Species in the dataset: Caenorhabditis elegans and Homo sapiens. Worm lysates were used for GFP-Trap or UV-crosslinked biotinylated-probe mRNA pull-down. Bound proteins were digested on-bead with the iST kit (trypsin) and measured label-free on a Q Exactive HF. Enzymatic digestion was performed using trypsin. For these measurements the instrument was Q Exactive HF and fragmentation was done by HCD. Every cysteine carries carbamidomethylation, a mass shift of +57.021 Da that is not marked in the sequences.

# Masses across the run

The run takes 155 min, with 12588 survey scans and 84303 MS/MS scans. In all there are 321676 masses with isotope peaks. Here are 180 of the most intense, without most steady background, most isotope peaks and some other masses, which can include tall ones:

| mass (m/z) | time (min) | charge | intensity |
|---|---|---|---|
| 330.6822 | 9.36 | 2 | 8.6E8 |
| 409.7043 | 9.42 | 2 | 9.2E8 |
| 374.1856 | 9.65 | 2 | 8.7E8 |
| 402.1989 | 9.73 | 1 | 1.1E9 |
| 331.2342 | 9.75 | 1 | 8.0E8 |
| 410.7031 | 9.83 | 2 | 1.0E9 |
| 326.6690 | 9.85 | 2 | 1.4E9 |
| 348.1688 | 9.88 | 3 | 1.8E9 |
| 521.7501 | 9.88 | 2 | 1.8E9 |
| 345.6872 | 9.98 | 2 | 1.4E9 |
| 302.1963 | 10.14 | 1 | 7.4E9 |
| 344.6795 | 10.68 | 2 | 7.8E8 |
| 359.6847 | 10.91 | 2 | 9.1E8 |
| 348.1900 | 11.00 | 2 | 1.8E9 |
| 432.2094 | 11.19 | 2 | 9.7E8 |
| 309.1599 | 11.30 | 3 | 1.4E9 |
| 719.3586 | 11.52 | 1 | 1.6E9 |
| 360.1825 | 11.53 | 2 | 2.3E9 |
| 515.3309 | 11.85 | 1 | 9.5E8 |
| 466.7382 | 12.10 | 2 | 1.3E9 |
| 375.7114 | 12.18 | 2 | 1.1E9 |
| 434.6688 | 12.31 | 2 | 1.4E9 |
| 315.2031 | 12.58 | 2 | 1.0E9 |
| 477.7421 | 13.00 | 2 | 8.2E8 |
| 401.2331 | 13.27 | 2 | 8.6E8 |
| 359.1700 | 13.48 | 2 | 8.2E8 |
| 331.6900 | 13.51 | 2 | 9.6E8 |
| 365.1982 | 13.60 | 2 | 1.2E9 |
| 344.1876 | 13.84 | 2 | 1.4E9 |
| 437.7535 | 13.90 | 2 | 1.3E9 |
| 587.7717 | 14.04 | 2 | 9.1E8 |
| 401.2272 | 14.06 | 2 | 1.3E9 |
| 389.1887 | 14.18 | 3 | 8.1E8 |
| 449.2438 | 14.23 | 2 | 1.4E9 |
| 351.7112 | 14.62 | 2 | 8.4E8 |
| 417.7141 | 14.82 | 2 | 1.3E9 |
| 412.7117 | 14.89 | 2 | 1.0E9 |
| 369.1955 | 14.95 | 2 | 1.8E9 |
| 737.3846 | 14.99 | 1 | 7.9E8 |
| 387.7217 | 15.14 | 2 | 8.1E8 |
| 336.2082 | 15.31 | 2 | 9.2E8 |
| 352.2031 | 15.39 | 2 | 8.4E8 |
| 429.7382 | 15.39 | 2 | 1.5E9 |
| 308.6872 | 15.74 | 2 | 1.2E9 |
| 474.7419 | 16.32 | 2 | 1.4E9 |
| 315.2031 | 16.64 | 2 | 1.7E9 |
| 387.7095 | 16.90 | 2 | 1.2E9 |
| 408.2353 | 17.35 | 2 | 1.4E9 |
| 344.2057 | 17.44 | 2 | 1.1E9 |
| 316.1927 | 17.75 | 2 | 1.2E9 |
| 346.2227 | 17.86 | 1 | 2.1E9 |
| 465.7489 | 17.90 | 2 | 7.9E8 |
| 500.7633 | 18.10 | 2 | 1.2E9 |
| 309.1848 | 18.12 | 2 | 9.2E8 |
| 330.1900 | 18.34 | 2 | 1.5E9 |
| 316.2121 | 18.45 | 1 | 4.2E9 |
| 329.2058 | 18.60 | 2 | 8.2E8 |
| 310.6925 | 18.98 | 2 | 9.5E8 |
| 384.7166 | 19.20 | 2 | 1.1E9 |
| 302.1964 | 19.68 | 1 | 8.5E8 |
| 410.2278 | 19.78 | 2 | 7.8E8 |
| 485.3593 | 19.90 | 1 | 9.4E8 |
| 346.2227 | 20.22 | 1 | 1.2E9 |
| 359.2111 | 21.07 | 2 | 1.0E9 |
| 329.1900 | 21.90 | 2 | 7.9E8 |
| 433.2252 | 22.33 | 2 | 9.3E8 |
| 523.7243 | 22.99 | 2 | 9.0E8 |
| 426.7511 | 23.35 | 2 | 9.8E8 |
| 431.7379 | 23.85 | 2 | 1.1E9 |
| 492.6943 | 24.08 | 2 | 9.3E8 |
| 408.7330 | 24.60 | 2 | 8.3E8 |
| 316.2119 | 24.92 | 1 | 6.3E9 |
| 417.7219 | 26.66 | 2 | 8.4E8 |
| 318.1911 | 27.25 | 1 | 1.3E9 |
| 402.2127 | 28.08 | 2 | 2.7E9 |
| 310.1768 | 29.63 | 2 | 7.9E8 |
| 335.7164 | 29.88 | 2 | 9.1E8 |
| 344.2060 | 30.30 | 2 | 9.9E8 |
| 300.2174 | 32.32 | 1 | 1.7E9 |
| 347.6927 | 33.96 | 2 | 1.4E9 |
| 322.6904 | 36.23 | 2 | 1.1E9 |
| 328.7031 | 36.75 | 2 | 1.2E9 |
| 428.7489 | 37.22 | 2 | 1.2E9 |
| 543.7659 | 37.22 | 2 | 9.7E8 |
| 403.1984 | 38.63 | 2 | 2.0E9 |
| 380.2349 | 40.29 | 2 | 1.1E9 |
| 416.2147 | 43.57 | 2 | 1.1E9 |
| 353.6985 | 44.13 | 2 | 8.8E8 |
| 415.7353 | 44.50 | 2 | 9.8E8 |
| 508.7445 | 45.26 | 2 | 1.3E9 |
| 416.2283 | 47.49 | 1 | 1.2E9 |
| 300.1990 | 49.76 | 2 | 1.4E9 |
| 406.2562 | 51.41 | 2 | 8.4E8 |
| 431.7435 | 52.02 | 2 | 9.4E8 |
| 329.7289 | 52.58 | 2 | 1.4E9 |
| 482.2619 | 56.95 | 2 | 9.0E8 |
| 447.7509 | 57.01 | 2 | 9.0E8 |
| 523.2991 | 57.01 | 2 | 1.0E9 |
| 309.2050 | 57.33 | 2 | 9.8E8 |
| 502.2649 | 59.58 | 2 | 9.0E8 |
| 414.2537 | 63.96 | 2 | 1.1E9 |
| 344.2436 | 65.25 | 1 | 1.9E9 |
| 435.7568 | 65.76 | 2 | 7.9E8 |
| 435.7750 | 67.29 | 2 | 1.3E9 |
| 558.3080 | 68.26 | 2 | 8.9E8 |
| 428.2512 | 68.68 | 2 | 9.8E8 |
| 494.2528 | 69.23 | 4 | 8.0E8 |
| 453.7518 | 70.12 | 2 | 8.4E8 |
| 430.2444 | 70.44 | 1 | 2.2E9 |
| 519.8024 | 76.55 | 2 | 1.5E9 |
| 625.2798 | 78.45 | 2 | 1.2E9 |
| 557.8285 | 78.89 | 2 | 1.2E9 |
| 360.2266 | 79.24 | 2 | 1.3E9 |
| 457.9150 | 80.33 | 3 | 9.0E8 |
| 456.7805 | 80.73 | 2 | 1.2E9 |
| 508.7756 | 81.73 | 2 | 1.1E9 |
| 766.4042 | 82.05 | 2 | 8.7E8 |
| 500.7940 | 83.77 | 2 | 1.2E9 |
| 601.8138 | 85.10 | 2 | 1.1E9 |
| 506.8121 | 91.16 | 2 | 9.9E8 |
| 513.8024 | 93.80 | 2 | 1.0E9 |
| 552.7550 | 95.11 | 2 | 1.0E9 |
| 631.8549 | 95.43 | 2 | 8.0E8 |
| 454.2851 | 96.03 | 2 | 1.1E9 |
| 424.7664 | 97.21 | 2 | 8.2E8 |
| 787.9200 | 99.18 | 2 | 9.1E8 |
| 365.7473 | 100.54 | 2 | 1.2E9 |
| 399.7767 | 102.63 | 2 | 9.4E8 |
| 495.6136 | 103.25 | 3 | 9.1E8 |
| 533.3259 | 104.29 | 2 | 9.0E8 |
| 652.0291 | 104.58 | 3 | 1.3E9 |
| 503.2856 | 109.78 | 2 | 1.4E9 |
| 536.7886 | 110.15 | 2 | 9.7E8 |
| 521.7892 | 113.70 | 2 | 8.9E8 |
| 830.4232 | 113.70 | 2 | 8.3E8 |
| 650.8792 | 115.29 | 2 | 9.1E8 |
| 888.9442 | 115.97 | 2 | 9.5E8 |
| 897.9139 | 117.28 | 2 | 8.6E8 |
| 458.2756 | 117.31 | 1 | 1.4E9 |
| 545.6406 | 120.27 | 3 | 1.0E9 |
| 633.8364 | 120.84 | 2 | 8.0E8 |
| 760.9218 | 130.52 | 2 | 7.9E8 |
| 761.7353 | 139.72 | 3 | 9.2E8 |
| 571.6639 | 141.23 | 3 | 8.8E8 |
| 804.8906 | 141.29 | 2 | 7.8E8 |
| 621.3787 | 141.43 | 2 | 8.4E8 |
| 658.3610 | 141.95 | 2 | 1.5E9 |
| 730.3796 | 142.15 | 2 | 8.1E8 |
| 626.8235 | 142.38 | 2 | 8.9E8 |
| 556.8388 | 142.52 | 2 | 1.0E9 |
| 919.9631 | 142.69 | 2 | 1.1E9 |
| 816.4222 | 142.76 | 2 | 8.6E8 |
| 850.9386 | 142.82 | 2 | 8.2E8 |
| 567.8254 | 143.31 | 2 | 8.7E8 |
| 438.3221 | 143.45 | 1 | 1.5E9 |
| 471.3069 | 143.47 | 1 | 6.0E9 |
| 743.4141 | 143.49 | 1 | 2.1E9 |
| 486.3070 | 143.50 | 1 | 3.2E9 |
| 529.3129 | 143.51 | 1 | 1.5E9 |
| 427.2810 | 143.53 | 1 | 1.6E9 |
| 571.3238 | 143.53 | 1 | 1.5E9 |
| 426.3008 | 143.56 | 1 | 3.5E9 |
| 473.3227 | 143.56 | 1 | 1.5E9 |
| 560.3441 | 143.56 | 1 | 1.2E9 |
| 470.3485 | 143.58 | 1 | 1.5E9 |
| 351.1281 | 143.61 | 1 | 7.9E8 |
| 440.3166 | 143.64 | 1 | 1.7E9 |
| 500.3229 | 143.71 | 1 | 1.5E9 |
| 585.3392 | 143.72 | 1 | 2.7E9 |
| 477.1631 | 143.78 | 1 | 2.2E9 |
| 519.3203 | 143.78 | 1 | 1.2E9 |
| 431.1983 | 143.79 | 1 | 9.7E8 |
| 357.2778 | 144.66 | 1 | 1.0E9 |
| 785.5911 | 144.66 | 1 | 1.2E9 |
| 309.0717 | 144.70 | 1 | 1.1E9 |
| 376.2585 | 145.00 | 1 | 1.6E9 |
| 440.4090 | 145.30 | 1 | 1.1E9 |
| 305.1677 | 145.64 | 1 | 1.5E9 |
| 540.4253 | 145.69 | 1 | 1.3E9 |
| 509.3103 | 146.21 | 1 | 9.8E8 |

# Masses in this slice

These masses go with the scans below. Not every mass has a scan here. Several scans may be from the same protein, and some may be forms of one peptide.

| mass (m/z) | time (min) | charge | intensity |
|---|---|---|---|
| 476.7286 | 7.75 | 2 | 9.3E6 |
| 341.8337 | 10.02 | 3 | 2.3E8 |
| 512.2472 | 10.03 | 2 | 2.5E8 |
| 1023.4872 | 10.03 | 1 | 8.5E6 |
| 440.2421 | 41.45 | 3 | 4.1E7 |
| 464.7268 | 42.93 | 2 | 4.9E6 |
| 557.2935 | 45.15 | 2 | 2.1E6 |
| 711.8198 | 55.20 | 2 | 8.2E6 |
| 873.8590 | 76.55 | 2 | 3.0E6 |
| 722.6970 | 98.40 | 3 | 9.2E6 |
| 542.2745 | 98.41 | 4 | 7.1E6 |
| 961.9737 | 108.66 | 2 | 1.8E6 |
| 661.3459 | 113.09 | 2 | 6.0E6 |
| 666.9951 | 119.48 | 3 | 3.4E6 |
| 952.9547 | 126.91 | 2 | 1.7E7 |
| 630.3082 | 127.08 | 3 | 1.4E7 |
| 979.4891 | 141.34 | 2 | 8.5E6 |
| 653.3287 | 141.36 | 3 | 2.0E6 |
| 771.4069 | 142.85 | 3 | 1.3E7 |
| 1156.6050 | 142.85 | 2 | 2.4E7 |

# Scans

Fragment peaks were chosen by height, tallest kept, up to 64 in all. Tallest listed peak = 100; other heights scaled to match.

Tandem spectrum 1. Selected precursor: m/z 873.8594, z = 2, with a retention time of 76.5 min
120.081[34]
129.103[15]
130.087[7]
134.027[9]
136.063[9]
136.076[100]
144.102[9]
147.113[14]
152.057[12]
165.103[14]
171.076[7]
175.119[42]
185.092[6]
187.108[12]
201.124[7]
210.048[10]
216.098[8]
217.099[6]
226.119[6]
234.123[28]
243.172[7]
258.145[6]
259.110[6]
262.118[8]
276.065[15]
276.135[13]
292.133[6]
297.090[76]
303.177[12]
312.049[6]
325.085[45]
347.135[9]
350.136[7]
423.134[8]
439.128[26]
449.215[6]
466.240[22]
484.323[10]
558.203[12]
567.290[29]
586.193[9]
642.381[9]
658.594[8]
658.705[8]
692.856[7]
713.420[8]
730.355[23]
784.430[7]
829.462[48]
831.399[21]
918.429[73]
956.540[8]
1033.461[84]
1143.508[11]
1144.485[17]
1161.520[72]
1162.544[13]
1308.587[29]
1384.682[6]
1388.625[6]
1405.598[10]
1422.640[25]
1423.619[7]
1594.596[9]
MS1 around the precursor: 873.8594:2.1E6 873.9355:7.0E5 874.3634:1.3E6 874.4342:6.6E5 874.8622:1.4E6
Rank 1: none found

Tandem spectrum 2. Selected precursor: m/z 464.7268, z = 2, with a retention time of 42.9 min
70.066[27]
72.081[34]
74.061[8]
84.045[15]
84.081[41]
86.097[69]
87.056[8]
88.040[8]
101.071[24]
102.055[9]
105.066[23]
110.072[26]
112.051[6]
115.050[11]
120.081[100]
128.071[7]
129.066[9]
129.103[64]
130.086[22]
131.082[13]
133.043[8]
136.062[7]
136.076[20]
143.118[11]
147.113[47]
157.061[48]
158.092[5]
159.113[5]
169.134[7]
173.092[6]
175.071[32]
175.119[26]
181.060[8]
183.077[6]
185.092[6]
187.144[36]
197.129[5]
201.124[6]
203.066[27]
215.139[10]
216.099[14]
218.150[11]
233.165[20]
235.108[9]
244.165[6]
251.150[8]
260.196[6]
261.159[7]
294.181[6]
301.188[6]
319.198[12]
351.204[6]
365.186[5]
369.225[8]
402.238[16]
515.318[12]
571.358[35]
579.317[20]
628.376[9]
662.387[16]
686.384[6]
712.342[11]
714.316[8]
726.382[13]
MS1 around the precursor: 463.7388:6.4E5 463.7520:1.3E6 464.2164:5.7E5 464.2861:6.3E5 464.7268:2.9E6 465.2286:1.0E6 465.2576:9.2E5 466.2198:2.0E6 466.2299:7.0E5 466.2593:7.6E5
Rank 1: SDFIM[Oxidation]TAK
Match probability: 0.99
Source protein: Yolk receptor RME-2 (Q9U4E4)
Peak annotations:
- 120.081: imm. F
- 86.097: imm. L/I
- 129.103: y1-H2O
- 147.113: y1
- 84.081: imm. K-NH3
- 175.071: a2
- 203.066: b2
- 130.086: y1-NH3
- 579.317: y5
- 402.238: y4-CH4SO
- 662.387: y6-CH4SO
- 726.382: y6
- 515.318: y5-CH4SO
- 319.198: y3
- 218.150: y2
- 74.061: imm. T
- 88.040: imm. D
- 201.124: y2-NH3
- 301.188: y3-H2O

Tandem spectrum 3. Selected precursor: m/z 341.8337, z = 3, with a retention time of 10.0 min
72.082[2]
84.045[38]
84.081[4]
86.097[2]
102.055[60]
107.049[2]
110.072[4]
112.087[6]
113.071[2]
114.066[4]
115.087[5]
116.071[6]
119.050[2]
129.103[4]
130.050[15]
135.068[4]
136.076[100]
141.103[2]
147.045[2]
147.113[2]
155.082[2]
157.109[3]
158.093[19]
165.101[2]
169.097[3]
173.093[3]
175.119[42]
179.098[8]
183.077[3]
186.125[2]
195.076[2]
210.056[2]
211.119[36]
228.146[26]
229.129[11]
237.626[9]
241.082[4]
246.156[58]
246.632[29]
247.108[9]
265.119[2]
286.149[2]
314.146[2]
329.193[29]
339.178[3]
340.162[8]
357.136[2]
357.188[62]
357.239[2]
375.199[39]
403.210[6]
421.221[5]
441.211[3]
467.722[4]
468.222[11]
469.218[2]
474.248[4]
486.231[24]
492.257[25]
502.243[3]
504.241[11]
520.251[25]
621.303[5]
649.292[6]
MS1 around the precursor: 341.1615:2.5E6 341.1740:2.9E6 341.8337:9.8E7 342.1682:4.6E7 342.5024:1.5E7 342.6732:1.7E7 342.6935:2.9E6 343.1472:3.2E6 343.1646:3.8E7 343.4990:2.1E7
Rank 1: AREYEEAR
Match probability: 0.99
Source protein: Large ribosomal subunit protein eL19 (rpl-19, O02639)
Peak annotations:
- 136.076: imm. Y
- 357.188: b3
- 102.055: imm. E
- 246.156: y2
- 175.119: y1
- 375.199: y3
- 84.045: imm. E-H2O
- 211.119: b2-NH3
- 329.193: a3
- 228.146: b2
- 520.251: b4
- 492.257: a4
- 486.231: y4-H2O
- 158.093: y1-NH3
- 504.241: y4
- 229.129: y2-NH3
- 340.162: b3-NH3
- 179.098: b3++
- 112.087: imm. R-NH3
- 649.292: b5
- 621.303: a5
- 467.722: y7-H2O++
- 157.109: y1-H2O
- 502.243: b4-H2O
- 339.178: b3-H2O
- 286.149: internal RE

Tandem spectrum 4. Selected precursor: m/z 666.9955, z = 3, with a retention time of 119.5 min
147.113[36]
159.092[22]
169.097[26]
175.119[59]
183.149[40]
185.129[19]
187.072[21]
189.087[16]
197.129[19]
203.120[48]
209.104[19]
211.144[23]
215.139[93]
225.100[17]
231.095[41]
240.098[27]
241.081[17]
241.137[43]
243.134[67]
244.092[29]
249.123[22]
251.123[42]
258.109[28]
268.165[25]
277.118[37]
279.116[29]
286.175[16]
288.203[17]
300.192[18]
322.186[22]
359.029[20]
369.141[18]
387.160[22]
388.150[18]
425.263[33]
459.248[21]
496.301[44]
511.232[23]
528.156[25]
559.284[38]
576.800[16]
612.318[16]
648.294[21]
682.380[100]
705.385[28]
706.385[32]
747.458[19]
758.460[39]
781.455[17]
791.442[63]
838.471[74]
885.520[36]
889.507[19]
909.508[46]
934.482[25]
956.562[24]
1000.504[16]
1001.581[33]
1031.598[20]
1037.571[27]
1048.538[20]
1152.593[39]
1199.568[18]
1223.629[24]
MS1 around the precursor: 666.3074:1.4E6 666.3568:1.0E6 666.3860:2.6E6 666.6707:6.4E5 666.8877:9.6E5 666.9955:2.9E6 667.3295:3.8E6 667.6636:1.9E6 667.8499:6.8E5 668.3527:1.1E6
Rank 1: IEEQFEAN[Deamidated]GAAGVWAHIR
Match probability: 0.99
Source protein: Ras suppressor protein 1 (rsu-1, Q09497)
Peak annotations:
- 682.380: y5
- 215.139: a2
- 838.471: y7
- 243.134: b2
- 175.119: y1
- 909.508: y8
- 496.301: y4
- 1152.593: y11
- 425.263: y3
- 244.092: internal AN[Deamidated]G
- 1037.571: y10
- 1223.629: y12
- 322.186: internal AHI
- 159.092: imm. W
- 288.203: y2
- 781.455: y6
- 612.318: y12++
- 576.800: y11++

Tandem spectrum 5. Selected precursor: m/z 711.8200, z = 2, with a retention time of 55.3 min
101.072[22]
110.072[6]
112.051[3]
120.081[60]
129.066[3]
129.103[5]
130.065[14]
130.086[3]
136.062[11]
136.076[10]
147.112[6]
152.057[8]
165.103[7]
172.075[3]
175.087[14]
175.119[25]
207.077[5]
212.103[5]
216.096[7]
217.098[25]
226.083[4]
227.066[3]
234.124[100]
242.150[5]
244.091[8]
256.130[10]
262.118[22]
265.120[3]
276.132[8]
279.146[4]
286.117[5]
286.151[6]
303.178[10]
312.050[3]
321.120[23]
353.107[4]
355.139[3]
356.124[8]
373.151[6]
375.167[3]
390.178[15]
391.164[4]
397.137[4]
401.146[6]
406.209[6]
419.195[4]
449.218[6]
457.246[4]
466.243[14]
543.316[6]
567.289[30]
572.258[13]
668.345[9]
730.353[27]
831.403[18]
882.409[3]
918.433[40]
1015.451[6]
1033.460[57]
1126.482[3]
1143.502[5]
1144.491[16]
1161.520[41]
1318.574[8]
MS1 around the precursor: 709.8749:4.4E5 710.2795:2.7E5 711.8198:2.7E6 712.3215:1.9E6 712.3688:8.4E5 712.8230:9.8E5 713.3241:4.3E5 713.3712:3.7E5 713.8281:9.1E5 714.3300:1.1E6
Rank 1: NFQDSTYTYQR
Match probability: 0.99
Source protein: VWFA domain-containing protein (kola-4, Q9XUT9)
Peak annotations:
- 234.124: a2
- 120.081: imm. F
- 1033.460: y8
- 1161.520: y9
- 918.433: y7
- 567.289: y4
- 730.353: y5
- 175.119: y1
- 262.118: b2
- 101.072: imm. Q
- 831.403: y6
- 1144.491: y9-NH3
- 390.178: b3
- 466.243: y3
- 572.258: y9-H2O++
- 136.076: imm. Y
- 303.178: y2
- 244.091: internal QD
- 276.132: internal FQ
- 373.151: b3-NH3
- 286.151: y2-NH3
- 449.218: y3-NH3
- 1015.451: y8-H2O
- 1143.502: y9-H2O
- 391.164: internal FQD
- 265.120: internal TY

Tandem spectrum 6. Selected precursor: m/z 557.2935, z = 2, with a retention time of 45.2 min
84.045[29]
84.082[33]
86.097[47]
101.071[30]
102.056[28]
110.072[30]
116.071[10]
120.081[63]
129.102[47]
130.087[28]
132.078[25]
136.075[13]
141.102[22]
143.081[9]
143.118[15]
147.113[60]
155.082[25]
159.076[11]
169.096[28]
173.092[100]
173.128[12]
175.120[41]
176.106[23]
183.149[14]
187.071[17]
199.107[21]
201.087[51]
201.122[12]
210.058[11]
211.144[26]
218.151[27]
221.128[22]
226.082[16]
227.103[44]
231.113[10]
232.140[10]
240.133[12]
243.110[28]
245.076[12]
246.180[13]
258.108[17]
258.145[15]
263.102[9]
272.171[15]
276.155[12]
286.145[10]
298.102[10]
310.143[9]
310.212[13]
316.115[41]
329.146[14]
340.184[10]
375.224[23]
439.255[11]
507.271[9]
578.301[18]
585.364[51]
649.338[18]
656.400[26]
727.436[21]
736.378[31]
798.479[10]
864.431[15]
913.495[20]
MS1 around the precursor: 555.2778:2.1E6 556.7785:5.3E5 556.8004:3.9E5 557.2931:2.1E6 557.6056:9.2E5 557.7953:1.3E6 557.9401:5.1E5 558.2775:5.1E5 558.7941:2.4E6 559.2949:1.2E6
Rank 1: AEDAAAPIVEK
Match probability: 0.99
Source protein: Yolk receptor RME-2 (Q9U4E4)
Peak annotations:
- 173.092: a2
- 147.113: y1
- 201.087: b2
- 585.364: y5
- 86.097: imm. L/I
- 129.102: y1-H2O
- 316.115: b3
- 84.082: imm. K-NH3
- 84.045: imm. E-H2O
- 102.056: imm. E
- 130.087: y1-NH3
- 656.400: y6
- 375.224: y3
- 727.436: y7
- 913.495: y9
- 258.108: internal DAA
- 258.145: y2-H2O
- 329.146: internal DAAA
- 310.212: internal PIV
- 276.155: y2
- 240.133: internal AAP
- 439.255: internal PIVE
- 798.479: y8
- 298.102: b3-H2O

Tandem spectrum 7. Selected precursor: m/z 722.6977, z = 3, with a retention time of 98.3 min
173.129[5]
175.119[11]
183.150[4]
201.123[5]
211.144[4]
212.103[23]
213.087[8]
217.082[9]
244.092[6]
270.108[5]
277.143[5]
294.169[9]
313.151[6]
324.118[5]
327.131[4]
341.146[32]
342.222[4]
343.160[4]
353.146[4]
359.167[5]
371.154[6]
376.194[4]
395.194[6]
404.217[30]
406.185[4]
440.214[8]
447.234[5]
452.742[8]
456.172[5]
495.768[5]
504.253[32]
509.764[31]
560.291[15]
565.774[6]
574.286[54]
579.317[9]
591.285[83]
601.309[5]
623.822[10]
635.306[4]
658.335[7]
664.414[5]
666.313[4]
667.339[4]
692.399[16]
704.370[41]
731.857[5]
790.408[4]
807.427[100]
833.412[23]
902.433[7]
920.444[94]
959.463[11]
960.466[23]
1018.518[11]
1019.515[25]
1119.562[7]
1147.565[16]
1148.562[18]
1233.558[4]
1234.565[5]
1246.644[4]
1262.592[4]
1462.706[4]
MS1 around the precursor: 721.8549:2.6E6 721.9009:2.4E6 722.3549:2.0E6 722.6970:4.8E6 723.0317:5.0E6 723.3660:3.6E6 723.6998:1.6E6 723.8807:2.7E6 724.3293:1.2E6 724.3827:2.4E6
Rank 1: HRVWLDPNEVSEISGANSR
Match probability: 0.99
Source protein: Large ribosomal subunit protein eL19 (rpl-19, O02639)
Peak annotations:
- 807.427: b6
- 920.444: y9
- 591.285: y6
- 574.286: b9++
- 704.370: y7
- 341.146: internal PNE
- 504.253: y5
- 509.764: b8++
- 404.217: b6++
- 1019.515: y10
- 833.412: y8
- 212.103: internal PN
- 1148.562: y11
- 692.399: b5
- 1147.565: b9
- 175.119: y1
- 1018.518: b8
- 623.822: b10++
- 294.169: b2
- 217.082: internal SE
- 579.317: b4
- 440.214: internal LDPN
- 452.742: b7++
- 213.087: internal DP
- 902.433: y9-H2O
- 658.335: b11-H2O++
- 244.092: internal NE
- 565.774: b9-NH3++
- 456.172: internal DPNE
- 447.234: y4
- 201.123: internal IS
- 359.167: y3-NH3
- 277.143: b2-NH3
- 731.857: b12++
- 173.129: internal IS-CO
- 327.131: internal DPN
- 790.408: b6-NH3
- 376.194: y3
- 1246.644: b10
- 343.160: internal NEV
- 1462.706: b12
- 667.339: b11++
- 1262.592: y12

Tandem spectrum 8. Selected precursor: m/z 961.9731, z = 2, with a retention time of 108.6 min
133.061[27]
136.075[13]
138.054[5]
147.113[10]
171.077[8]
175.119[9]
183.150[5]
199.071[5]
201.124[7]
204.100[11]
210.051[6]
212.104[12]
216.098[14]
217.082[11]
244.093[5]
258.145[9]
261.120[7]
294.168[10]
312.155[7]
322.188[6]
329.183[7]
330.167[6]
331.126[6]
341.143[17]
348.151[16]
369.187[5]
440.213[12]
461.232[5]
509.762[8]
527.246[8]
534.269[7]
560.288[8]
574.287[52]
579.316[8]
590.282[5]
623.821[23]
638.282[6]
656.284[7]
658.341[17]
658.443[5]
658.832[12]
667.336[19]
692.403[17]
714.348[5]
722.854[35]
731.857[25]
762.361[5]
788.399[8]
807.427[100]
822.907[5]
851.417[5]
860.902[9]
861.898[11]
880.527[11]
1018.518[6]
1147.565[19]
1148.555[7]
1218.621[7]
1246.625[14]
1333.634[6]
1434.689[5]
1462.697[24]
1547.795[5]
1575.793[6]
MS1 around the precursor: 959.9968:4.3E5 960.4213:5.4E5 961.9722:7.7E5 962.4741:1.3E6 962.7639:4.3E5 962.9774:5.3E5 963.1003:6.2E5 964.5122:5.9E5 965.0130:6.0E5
Against scan 7, the neutral mass is about 243.14 Da lighter. Shared peaks include scan 7's b8++, b9, b9++, b10, b10++, b11++, b12 and b12++. Moved by the same mass: scan 7's y4 to 204.100 (y2 here), y5 to 261.120 (y3 here), y6 to 348.151 (y4 here), y7 to 461.232 (y5 here), y8 to 590.282 (y6 here).
Rank 1: HRVWLDPNEVSEISGAN
Match probability: 0.99
Source protein: Large ribosomal subunit protein eL19 (rpl-19, O02639)
Peak annotations:
- 807.427: b6
- 574.287: b9++
- 722.854: b12-H2O++
- 133.061: y1
- 731.857: b12++
- 1462.697: b12
- 623.821: b10++
- 1147.565: b9
- 667.336: b11++
- 692.403: b5
- 341.143: internal PNE
- 348.151: y4
- 216.098: internal SGA
- 1246.625: b10
- 440.213: internal LDPN
- 212.104: internal PN
- 204.100: y2
- 217.082: internal SE
- 294.168: b2
- 258.145: internal ISG
- 509.762: b8++
- 788.399: b13++
- 579.316: b4
- 527.246: internal PNEVS
- 329.183: internal ISGA
- 201.124: internal IS
- 261.120: y3
- 312.155: internal SEI-H2O
- 330.167: internal SEI
- 1018.518: b8
- 1575.793: b13
- 331.126: y4-NH3
- 461.232: y5
- 199.071: internal SE-H2O
- 822.907: b14-H2O++
- 851.417: b15-H2O++
- 590.282: y6
- 1547.795: a13
- 244.093: y3-NH3

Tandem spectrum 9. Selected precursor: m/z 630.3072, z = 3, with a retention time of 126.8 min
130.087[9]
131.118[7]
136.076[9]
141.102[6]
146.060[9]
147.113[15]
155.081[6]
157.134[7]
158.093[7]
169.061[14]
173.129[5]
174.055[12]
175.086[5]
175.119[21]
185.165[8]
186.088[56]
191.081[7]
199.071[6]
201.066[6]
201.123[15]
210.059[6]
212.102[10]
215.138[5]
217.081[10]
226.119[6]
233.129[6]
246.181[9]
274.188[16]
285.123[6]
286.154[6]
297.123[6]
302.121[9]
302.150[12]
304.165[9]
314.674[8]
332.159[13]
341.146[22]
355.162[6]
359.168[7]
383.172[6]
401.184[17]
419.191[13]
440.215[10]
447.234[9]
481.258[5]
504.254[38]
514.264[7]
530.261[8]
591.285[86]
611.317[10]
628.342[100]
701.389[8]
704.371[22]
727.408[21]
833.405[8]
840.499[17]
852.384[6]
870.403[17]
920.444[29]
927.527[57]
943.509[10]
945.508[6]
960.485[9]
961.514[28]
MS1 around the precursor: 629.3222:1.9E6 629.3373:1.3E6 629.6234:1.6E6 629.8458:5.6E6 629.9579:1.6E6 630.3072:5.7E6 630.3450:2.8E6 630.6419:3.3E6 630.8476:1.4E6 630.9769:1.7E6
Relative to scan 7, the neutral mass is about 277.17 Da lighter. Shared peaks include scan 7's y1, y4, y5, y6, y7, y8 and y9. Moved by the same mass: that scan's b4 to 302.150 (b2 here), b6 to 530.261 (b4 here), b9 to 870.403 (b7 here).
Rank 1: VW[Oxidation]LDPNEVSEISGANSR
Match probability: 0.65
Other contenders: VWLDP[Oxidation]NEVSEISGANSR, 0.05
Same sequence; the site is what is uncertain.
Source protein: Large ribosomal subunit protein eL19 (rpl-19, O02639), if the peptide is right
Peak annotations, assuming the first:
- 591.285: y6
- 504.254: y5
- 920.444: y9
- 341.146: internal PNE
- 704.371: y7
- 175.119: y1
- 870.403: b7
- 302.150: b2
- 440.215: internal LDPN
- 447.234: y4
- 530.261: b4
- 833.405: y8
- 359.168: y3-NH3
- 158.093: y1-NH3
- 852.384: b7-H2O

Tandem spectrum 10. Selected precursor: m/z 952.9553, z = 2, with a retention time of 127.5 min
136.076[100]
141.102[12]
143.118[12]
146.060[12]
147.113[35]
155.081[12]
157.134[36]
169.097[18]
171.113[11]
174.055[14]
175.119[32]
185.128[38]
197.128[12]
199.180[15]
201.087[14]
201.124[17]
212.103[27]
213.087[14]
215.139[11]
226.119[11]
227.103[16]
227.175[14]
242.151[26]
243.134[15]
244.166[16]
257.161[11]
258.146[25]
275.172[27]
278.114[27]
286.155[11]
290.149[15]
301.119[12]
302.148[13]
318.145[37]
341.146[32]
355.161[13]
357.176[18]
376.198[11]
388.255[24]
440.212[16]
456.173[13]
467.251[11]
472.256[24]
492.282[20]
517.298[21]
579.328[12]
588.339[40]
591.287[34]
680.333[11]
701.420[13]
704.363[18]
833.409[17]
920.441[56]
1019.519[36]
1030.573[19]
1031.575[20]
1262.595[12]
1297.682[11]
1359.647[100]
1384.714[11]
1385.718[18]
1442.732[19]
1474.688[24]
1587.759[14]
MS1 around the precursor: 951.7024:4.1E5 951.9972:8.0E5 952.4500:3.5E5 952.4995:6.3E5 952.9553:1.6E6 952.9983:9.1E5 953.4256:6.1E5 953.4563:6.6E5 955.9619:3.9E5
Against scan 7, this peptide measures about 261.18 Da lighter. Shared peaks include that scan's y1, y3, y6, y7, y8, y9, y10 and y12. Moved by the same mass: that scan's b4 to 318.145 (b2 here).
Rank 1: VW[Dioxidation]LDPNEVSEISGANSR
Match probability: 0.90
Source protein: Large ribosomal subunit protein eL19 (rpl-19, O02639)
Peak annotations:
- 1359.647: y13
- 920.441: y9
- 318.145: b2
- 1019.519: y10
- 591.287: y6
- 175.119: y1
- 341.146: internal PNE
- 258.146: internal ISG
- 1474.688: y14
- 704.363: y7
- 833.409: y8
- 440.212: internal LDPN
- 290.149: a2
- 1587.759: y15
- 456.173: internal DPNE
- 1262.595: y12
- 680.333: y13++
- 376.198: y3

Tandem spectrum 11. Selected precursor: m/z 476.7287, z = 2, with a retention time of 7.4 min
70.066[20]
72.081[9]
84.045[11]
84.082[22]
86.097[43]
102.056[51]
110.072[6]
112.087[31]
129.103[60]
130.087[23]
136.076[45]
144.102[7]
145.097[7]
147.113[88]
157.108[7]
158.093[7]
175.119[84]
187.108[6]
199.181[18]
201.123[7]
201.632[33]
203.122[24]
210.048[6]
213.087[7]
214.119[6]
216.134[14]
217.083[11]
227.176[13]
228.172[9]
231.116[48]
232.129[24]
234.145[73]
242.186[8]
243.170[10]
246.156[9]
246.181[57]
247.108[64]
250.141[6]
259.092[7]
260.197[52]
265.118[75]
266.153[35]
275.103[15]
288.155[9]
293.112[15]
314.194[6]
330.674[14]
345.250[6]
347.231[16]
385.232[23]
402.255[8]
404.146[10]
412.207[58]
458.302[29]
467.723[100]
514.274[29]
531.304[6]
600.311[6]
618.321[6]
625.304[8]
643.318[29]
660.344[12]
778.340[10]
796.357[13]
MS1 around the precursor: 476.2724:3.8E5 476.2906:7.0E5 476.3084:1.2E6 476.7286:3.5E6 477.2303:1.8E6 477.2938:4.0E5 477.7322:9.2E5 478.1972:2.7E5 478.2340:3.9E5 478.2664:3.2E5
Rank 1: EYEEARR
Match probability: 0.95
Source protein: Large ribosomal subunit protein eL19 (rpl-19, O02639)
Peak annotations:
- 467.723: parent-H2O++
- 175.119: y1
- 265.118: a2
- 412.207: y6++
- 102.056: a1
- 136.076: imm. Y
- 266.153: y4++
- 112.087: imm. R-NH3
- 643.318: y5-NH3
- 514.274: y4-NH3
- 385.232: y3-NH3
- 293.112: b2
- 275.103: b2-H2O
- 330.674: y5++
- 660.344: y5
- 84.045: imm. E-H2O
- 404.146: b3-H2O
- 778.340: b6
- 402.255: y3
- 259.092: internal EE
- 158.093: y1-NH3
- 157.108: y1-H2O
- 531.304: y4
- 314.194: y2-NH3

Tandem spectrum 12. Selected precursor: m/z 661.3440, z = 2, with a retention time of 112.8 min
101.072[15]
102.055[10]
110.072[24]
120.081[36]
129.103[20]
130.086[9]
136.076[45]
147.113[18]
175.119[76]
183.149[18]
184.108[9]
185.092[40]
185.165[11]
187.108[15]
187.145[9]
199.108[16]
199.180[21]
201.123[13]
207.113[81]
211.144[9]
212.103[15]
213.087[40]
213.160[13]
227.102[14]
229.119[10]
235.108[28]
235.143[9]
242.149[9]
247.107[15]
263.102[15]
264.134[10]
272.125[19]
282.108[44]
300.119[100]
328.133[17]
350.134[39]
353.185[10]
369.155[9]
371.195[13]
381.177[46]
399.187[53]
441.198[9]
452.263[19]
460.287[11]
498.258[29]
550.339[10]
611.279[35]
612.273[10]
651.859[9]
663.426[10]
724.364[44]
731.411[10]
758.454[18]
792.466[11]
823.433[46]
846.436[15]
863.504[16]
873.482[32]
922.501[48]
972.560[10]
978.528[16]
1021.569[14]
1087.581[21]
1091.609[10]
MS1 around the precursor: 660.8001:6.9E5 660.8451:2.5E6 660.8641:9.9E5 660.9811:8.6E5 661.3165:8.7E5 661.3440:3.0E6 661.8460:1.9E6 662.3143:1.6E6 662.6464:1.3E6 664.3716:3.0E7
Rank 1: SFDVDANIITAR
Match probability: 0.99
Source protein: VWFA domain-containing protein (kola-4, Q9XUT9)
Peak annotations:
- 207.113: a2
- 175.119: y1
- 350.134: b3
- 120.081: imm. F
- 873.482: y8
- 235.108: b2
- 1087.581: y10
- 758.454: y7
- 460.287: y4
- 972.560: y9

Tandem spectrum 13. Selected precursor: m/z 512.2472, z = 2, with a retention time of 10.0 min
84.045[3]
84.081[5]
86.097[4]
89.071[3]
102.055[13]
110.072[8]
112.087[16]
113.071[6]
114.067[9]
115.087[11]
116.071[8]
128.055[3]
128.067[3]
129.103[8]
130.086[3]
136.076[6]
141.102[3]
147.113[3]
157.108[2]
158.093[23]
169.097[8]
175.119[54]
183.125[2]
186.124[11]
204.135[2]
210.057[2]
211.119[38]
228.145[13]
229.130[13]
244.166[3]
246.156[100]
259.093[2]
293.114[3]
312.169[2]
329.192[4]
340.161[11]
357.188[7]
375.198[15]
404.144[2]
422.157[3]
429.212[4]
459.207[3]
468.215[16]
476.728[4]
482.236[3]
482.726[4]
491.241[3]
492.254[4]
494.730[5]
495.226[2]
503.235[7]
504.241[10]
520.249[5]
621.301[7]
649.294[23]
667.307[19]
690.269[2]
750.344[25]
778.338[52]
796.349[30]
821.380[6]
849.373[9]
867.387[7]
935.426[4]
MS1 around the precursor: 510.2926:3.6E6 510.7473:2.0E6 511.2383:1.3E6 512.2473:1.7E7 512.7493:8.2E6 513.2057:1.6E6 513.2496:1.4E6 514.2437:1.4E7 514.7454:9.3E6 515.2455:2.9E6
The same neutral mass as scan 3, in a different charge state and at about the same time. Shared peaks include that scan's b2, b3, b4, b5, y1, y2, y3 and y4.
Rank 1: AREYEEAR
Match probability: 0.99
Source protein: Large ribosomal subunit protein eL19 (rpl-19, O02639)
Peak annotations:
- 246.156: y2
- 175.119: y1
- 778.338: b6
- 211.119: b2-NH3
- 796.349: y6
- 750.344: a6
- 649.294: b5
- 158.093: y1-NH3
- 667.307: y5
- 112.087: imm. R-NH3
- 468.215: y7-NH3++
- 375.198: y3
- 228.145: b2
- 229.130: y2-NH3
- 102.055: imm. E
- 340.161: b3-NH3
- 504.241: y4
- 849.373: b7
- 357.188: b3
- 621.301: a5
- 821.380: a7
- 136.076: imm. Y
- 520.249: b4
- 935.426: y7-NH3
- 476.728: y7++
- 329.192: a3
- 492.254: a4
- 293.114: internal EY
- 422.157: internal EYE
- 84.045: imm. E-H2O
- 259.093: internal EE
- 404.144: internal EYE-H2O
- 157.108: y1-H2O

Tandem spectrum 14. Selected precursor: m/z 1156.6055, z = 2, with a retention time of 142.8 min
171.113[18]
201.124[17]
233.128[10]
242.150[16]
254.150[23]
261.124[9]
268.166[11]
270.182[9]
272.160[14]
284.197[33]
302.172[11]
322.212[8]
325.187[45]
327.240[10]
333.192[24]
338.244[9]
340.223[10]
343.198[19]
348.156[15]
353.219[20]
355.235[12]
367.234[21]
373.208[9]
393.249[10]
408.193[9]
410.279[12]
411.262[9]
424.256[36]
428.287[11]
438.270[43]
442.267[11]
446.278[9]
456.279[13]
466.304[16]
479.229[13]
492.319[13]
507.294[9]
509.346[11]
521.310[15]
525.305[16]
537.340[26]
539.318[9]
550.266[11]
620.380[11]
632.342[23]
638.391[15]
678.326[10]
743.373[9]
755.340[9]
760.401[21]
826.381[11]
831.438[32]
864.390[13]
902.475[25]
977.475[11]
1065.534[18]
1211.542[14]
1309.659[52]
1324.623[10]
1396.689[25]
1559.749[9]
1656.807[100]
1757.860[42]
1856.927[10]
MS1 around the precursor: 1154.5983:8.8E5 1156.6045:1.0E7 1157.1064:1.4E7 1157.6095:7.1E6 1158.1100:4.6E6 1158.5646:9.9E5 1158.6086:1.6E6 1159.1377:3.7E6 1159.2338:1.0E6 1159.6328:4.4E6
Rank 1: LGLATVTPYSPFYAAQGEIWK
Match probability: 0.99
Source protein: VWFA domain-containing protein (kola-4, Q9XUT9)
Peak annotations:
- 1656.807: y14
- 1309.659: y11
- 438.270: b5-H2O
- 1757.860: y15
- 284.197: b3
- 831.438: y7
- 537.340: b6-H2O
- 902.475: y8
- 1396.689: y12
- 333.192: y2
- 632.342: y5
- 254.150: internal ATV-H2O
- 760.401: y6
- 343.198: internal GLAT
- 1065.534: y9
- 171.113: b2
- 201.124: internal TV
- 242.150: internal GLA
- 348.156: internal PYS
- 638.391: b7-H2O
- 272.160: internal ATV
- 456.279: b5
- 479.229: internal PFYA
- 355.235: b4
- 550.266: internal PFYAA
- 302.172: internal TVT
- 428.287: a5
- 327.240: a4
- 1856.927: y16
- 678.326: internal PFYAAQ
- 233.128: internal PY-CO
- 261.124: internal PY
- 755.340: internal PYSPFY
- 373.208: internal ATVT
- 1559.749: y13
- 743.373: y6-NH3
- 408.193: internal PFY
- 446.278: y3

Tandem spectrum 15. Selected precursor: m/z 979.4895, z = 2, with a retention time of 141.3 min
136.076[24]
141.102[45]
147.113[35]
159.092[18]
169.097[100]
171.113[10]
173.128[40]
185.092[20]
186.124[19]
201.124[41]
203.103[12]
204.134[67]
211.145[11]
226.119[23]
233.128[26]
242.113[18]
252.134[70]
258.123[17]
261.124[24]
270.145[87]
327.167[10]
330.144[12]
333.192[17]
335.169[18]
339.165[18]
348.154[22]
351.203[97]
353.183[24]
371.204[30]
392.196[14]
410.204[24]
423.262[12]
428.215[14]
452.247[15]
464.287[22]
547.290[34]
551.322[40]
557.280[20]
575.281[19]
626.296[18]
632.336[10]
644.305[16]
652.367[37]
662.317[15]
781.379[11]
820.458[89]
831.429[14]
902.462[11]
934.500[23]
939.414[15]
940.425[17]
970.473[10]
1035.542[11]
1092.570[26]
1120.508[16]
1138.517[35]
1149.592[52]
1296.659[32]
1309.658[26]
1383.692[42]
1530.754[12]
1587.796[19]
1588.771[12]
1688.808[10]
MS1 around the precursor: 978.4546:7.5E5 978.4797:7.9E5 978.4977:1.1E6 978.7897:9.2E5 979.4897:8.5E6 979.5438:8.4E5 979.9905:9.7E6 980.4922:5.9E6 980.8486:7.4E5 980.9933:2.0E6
Rank 1: PATTGFSFGGTNPATSIFGK
Match probability: 0.90
Peak annotations:
- 169.097: b2
- 351.203: y3
- 820.458: y8
- 270.145: b3
- 252.134: b3-H2O
- 204.134: y2
- 1149.592: y12
- 141.102: a2
- 1383.692: y14
- 201.124: internal SI
- 551.322: y5
- 173.128: internal SI-CO
- 652.367: y6
- 1138.517: b12
- 147.113: y1
- 547.290: a6
- 1296.659: y13
- 1092.570: y11
- 410.204: b5-H2O
- 353.183: b4-H2O
- 934.500: y9
- 464.287: y4
- 185.092: internal TT-H2O
- 186.124: y2-H2O
- 1587.796: y16
- 575.281: b6
- 333.192: y3-H2O
- 1120.508: b12-H2O
- 644.305: b7-H2O
- 662.317: b7
- 428.215: b5
- 330.144: internal GGTN
- 203.103: internal TT
- 1530.754: y15
- 1035.542: y10
- 970.473: parent-H2O++

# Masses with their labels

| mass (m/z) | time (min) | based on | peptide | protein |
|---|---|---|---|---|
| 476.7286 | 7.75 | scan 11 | EYEEARR | rpl-19 |
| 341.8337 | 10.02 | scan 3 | AREYEEAR | rpl-19 |
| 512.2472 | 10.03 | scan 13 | AREYEEAR | rpl-19 |
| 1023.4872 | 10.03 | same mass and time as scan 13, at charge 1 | AREYEEAR | rpl-19 |
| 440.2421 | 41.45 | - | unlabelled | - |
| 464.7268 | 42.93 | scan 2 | SDFIM[Oxidation]TAK | Yolk receptor RME-2 (Q9U4E4) |
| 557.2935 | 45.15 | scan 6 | AEDAAAPIVEK | Yolk receptor RME-2 (Q9U4E4) |
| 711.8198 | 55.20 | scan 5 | NFQDSTYTYQR | kola-4 |
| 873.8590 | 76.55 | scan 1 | unlabelled | - |
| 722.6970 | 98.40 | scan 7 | HRVWLDPNEVSEISGANSR | rpl-19 |
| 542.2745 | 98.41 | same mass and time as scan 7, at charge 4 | HRVWLDPNEVSEISGANSR | rpl-19 |
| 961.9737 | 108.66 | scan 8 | HRVWLDPNEVSEISGAN | rpl-19 |
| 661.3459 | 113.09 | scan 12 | SFDVDANIITAR | kola-4 |
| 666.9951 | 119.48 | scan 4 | IEEQFEAN[Deamidated]GAAGVWAHIR | rsu-1 |
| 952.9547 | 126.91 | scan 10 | VW[Dioxidation]LDPNEVSEISGANSR | rpl-19 |
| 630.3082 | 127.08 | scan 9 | VW[Oxidation]LDPNEVSEISGANSR (uncertain) | rpl-19, if the peptide is right |
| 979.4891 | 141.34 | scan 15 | PATTGFSFGGTNPATSIFGK | - |
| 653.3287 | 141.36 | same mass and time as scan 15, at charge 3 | PATTGFSFGGTNPATSIFGK | - |
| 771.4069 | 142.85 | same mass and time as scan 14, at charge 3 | LGLATVTPYSPFYAAQGEIWK | kola-4 |
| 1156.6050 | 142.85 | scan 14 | LGLATVTPYSPFYAAQGEIWK | kola-4 |

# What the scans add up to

- Scans 2 and 6: 2 peptides of Yolk receptor RME-2 (Q9U4E4). These scans cover residues 681-688 and 835-845 of its 925 residues.
- Scans 3, 7, 8, 10, 11 and 13: 5 peptides of Large ribosomal subunit protein eL19 (rpl-19, O02639). These scans cover residues 20-38 and 63-71 of its 198 residues. Scan 9 may belong here too.
- Scans 5, 12 and 14: 3 peptides of VWFA domain-containing protein (kola-4, Q9XUT9). These scans cover residues 225-245, 418-428 and 471-482 of its 507 residues.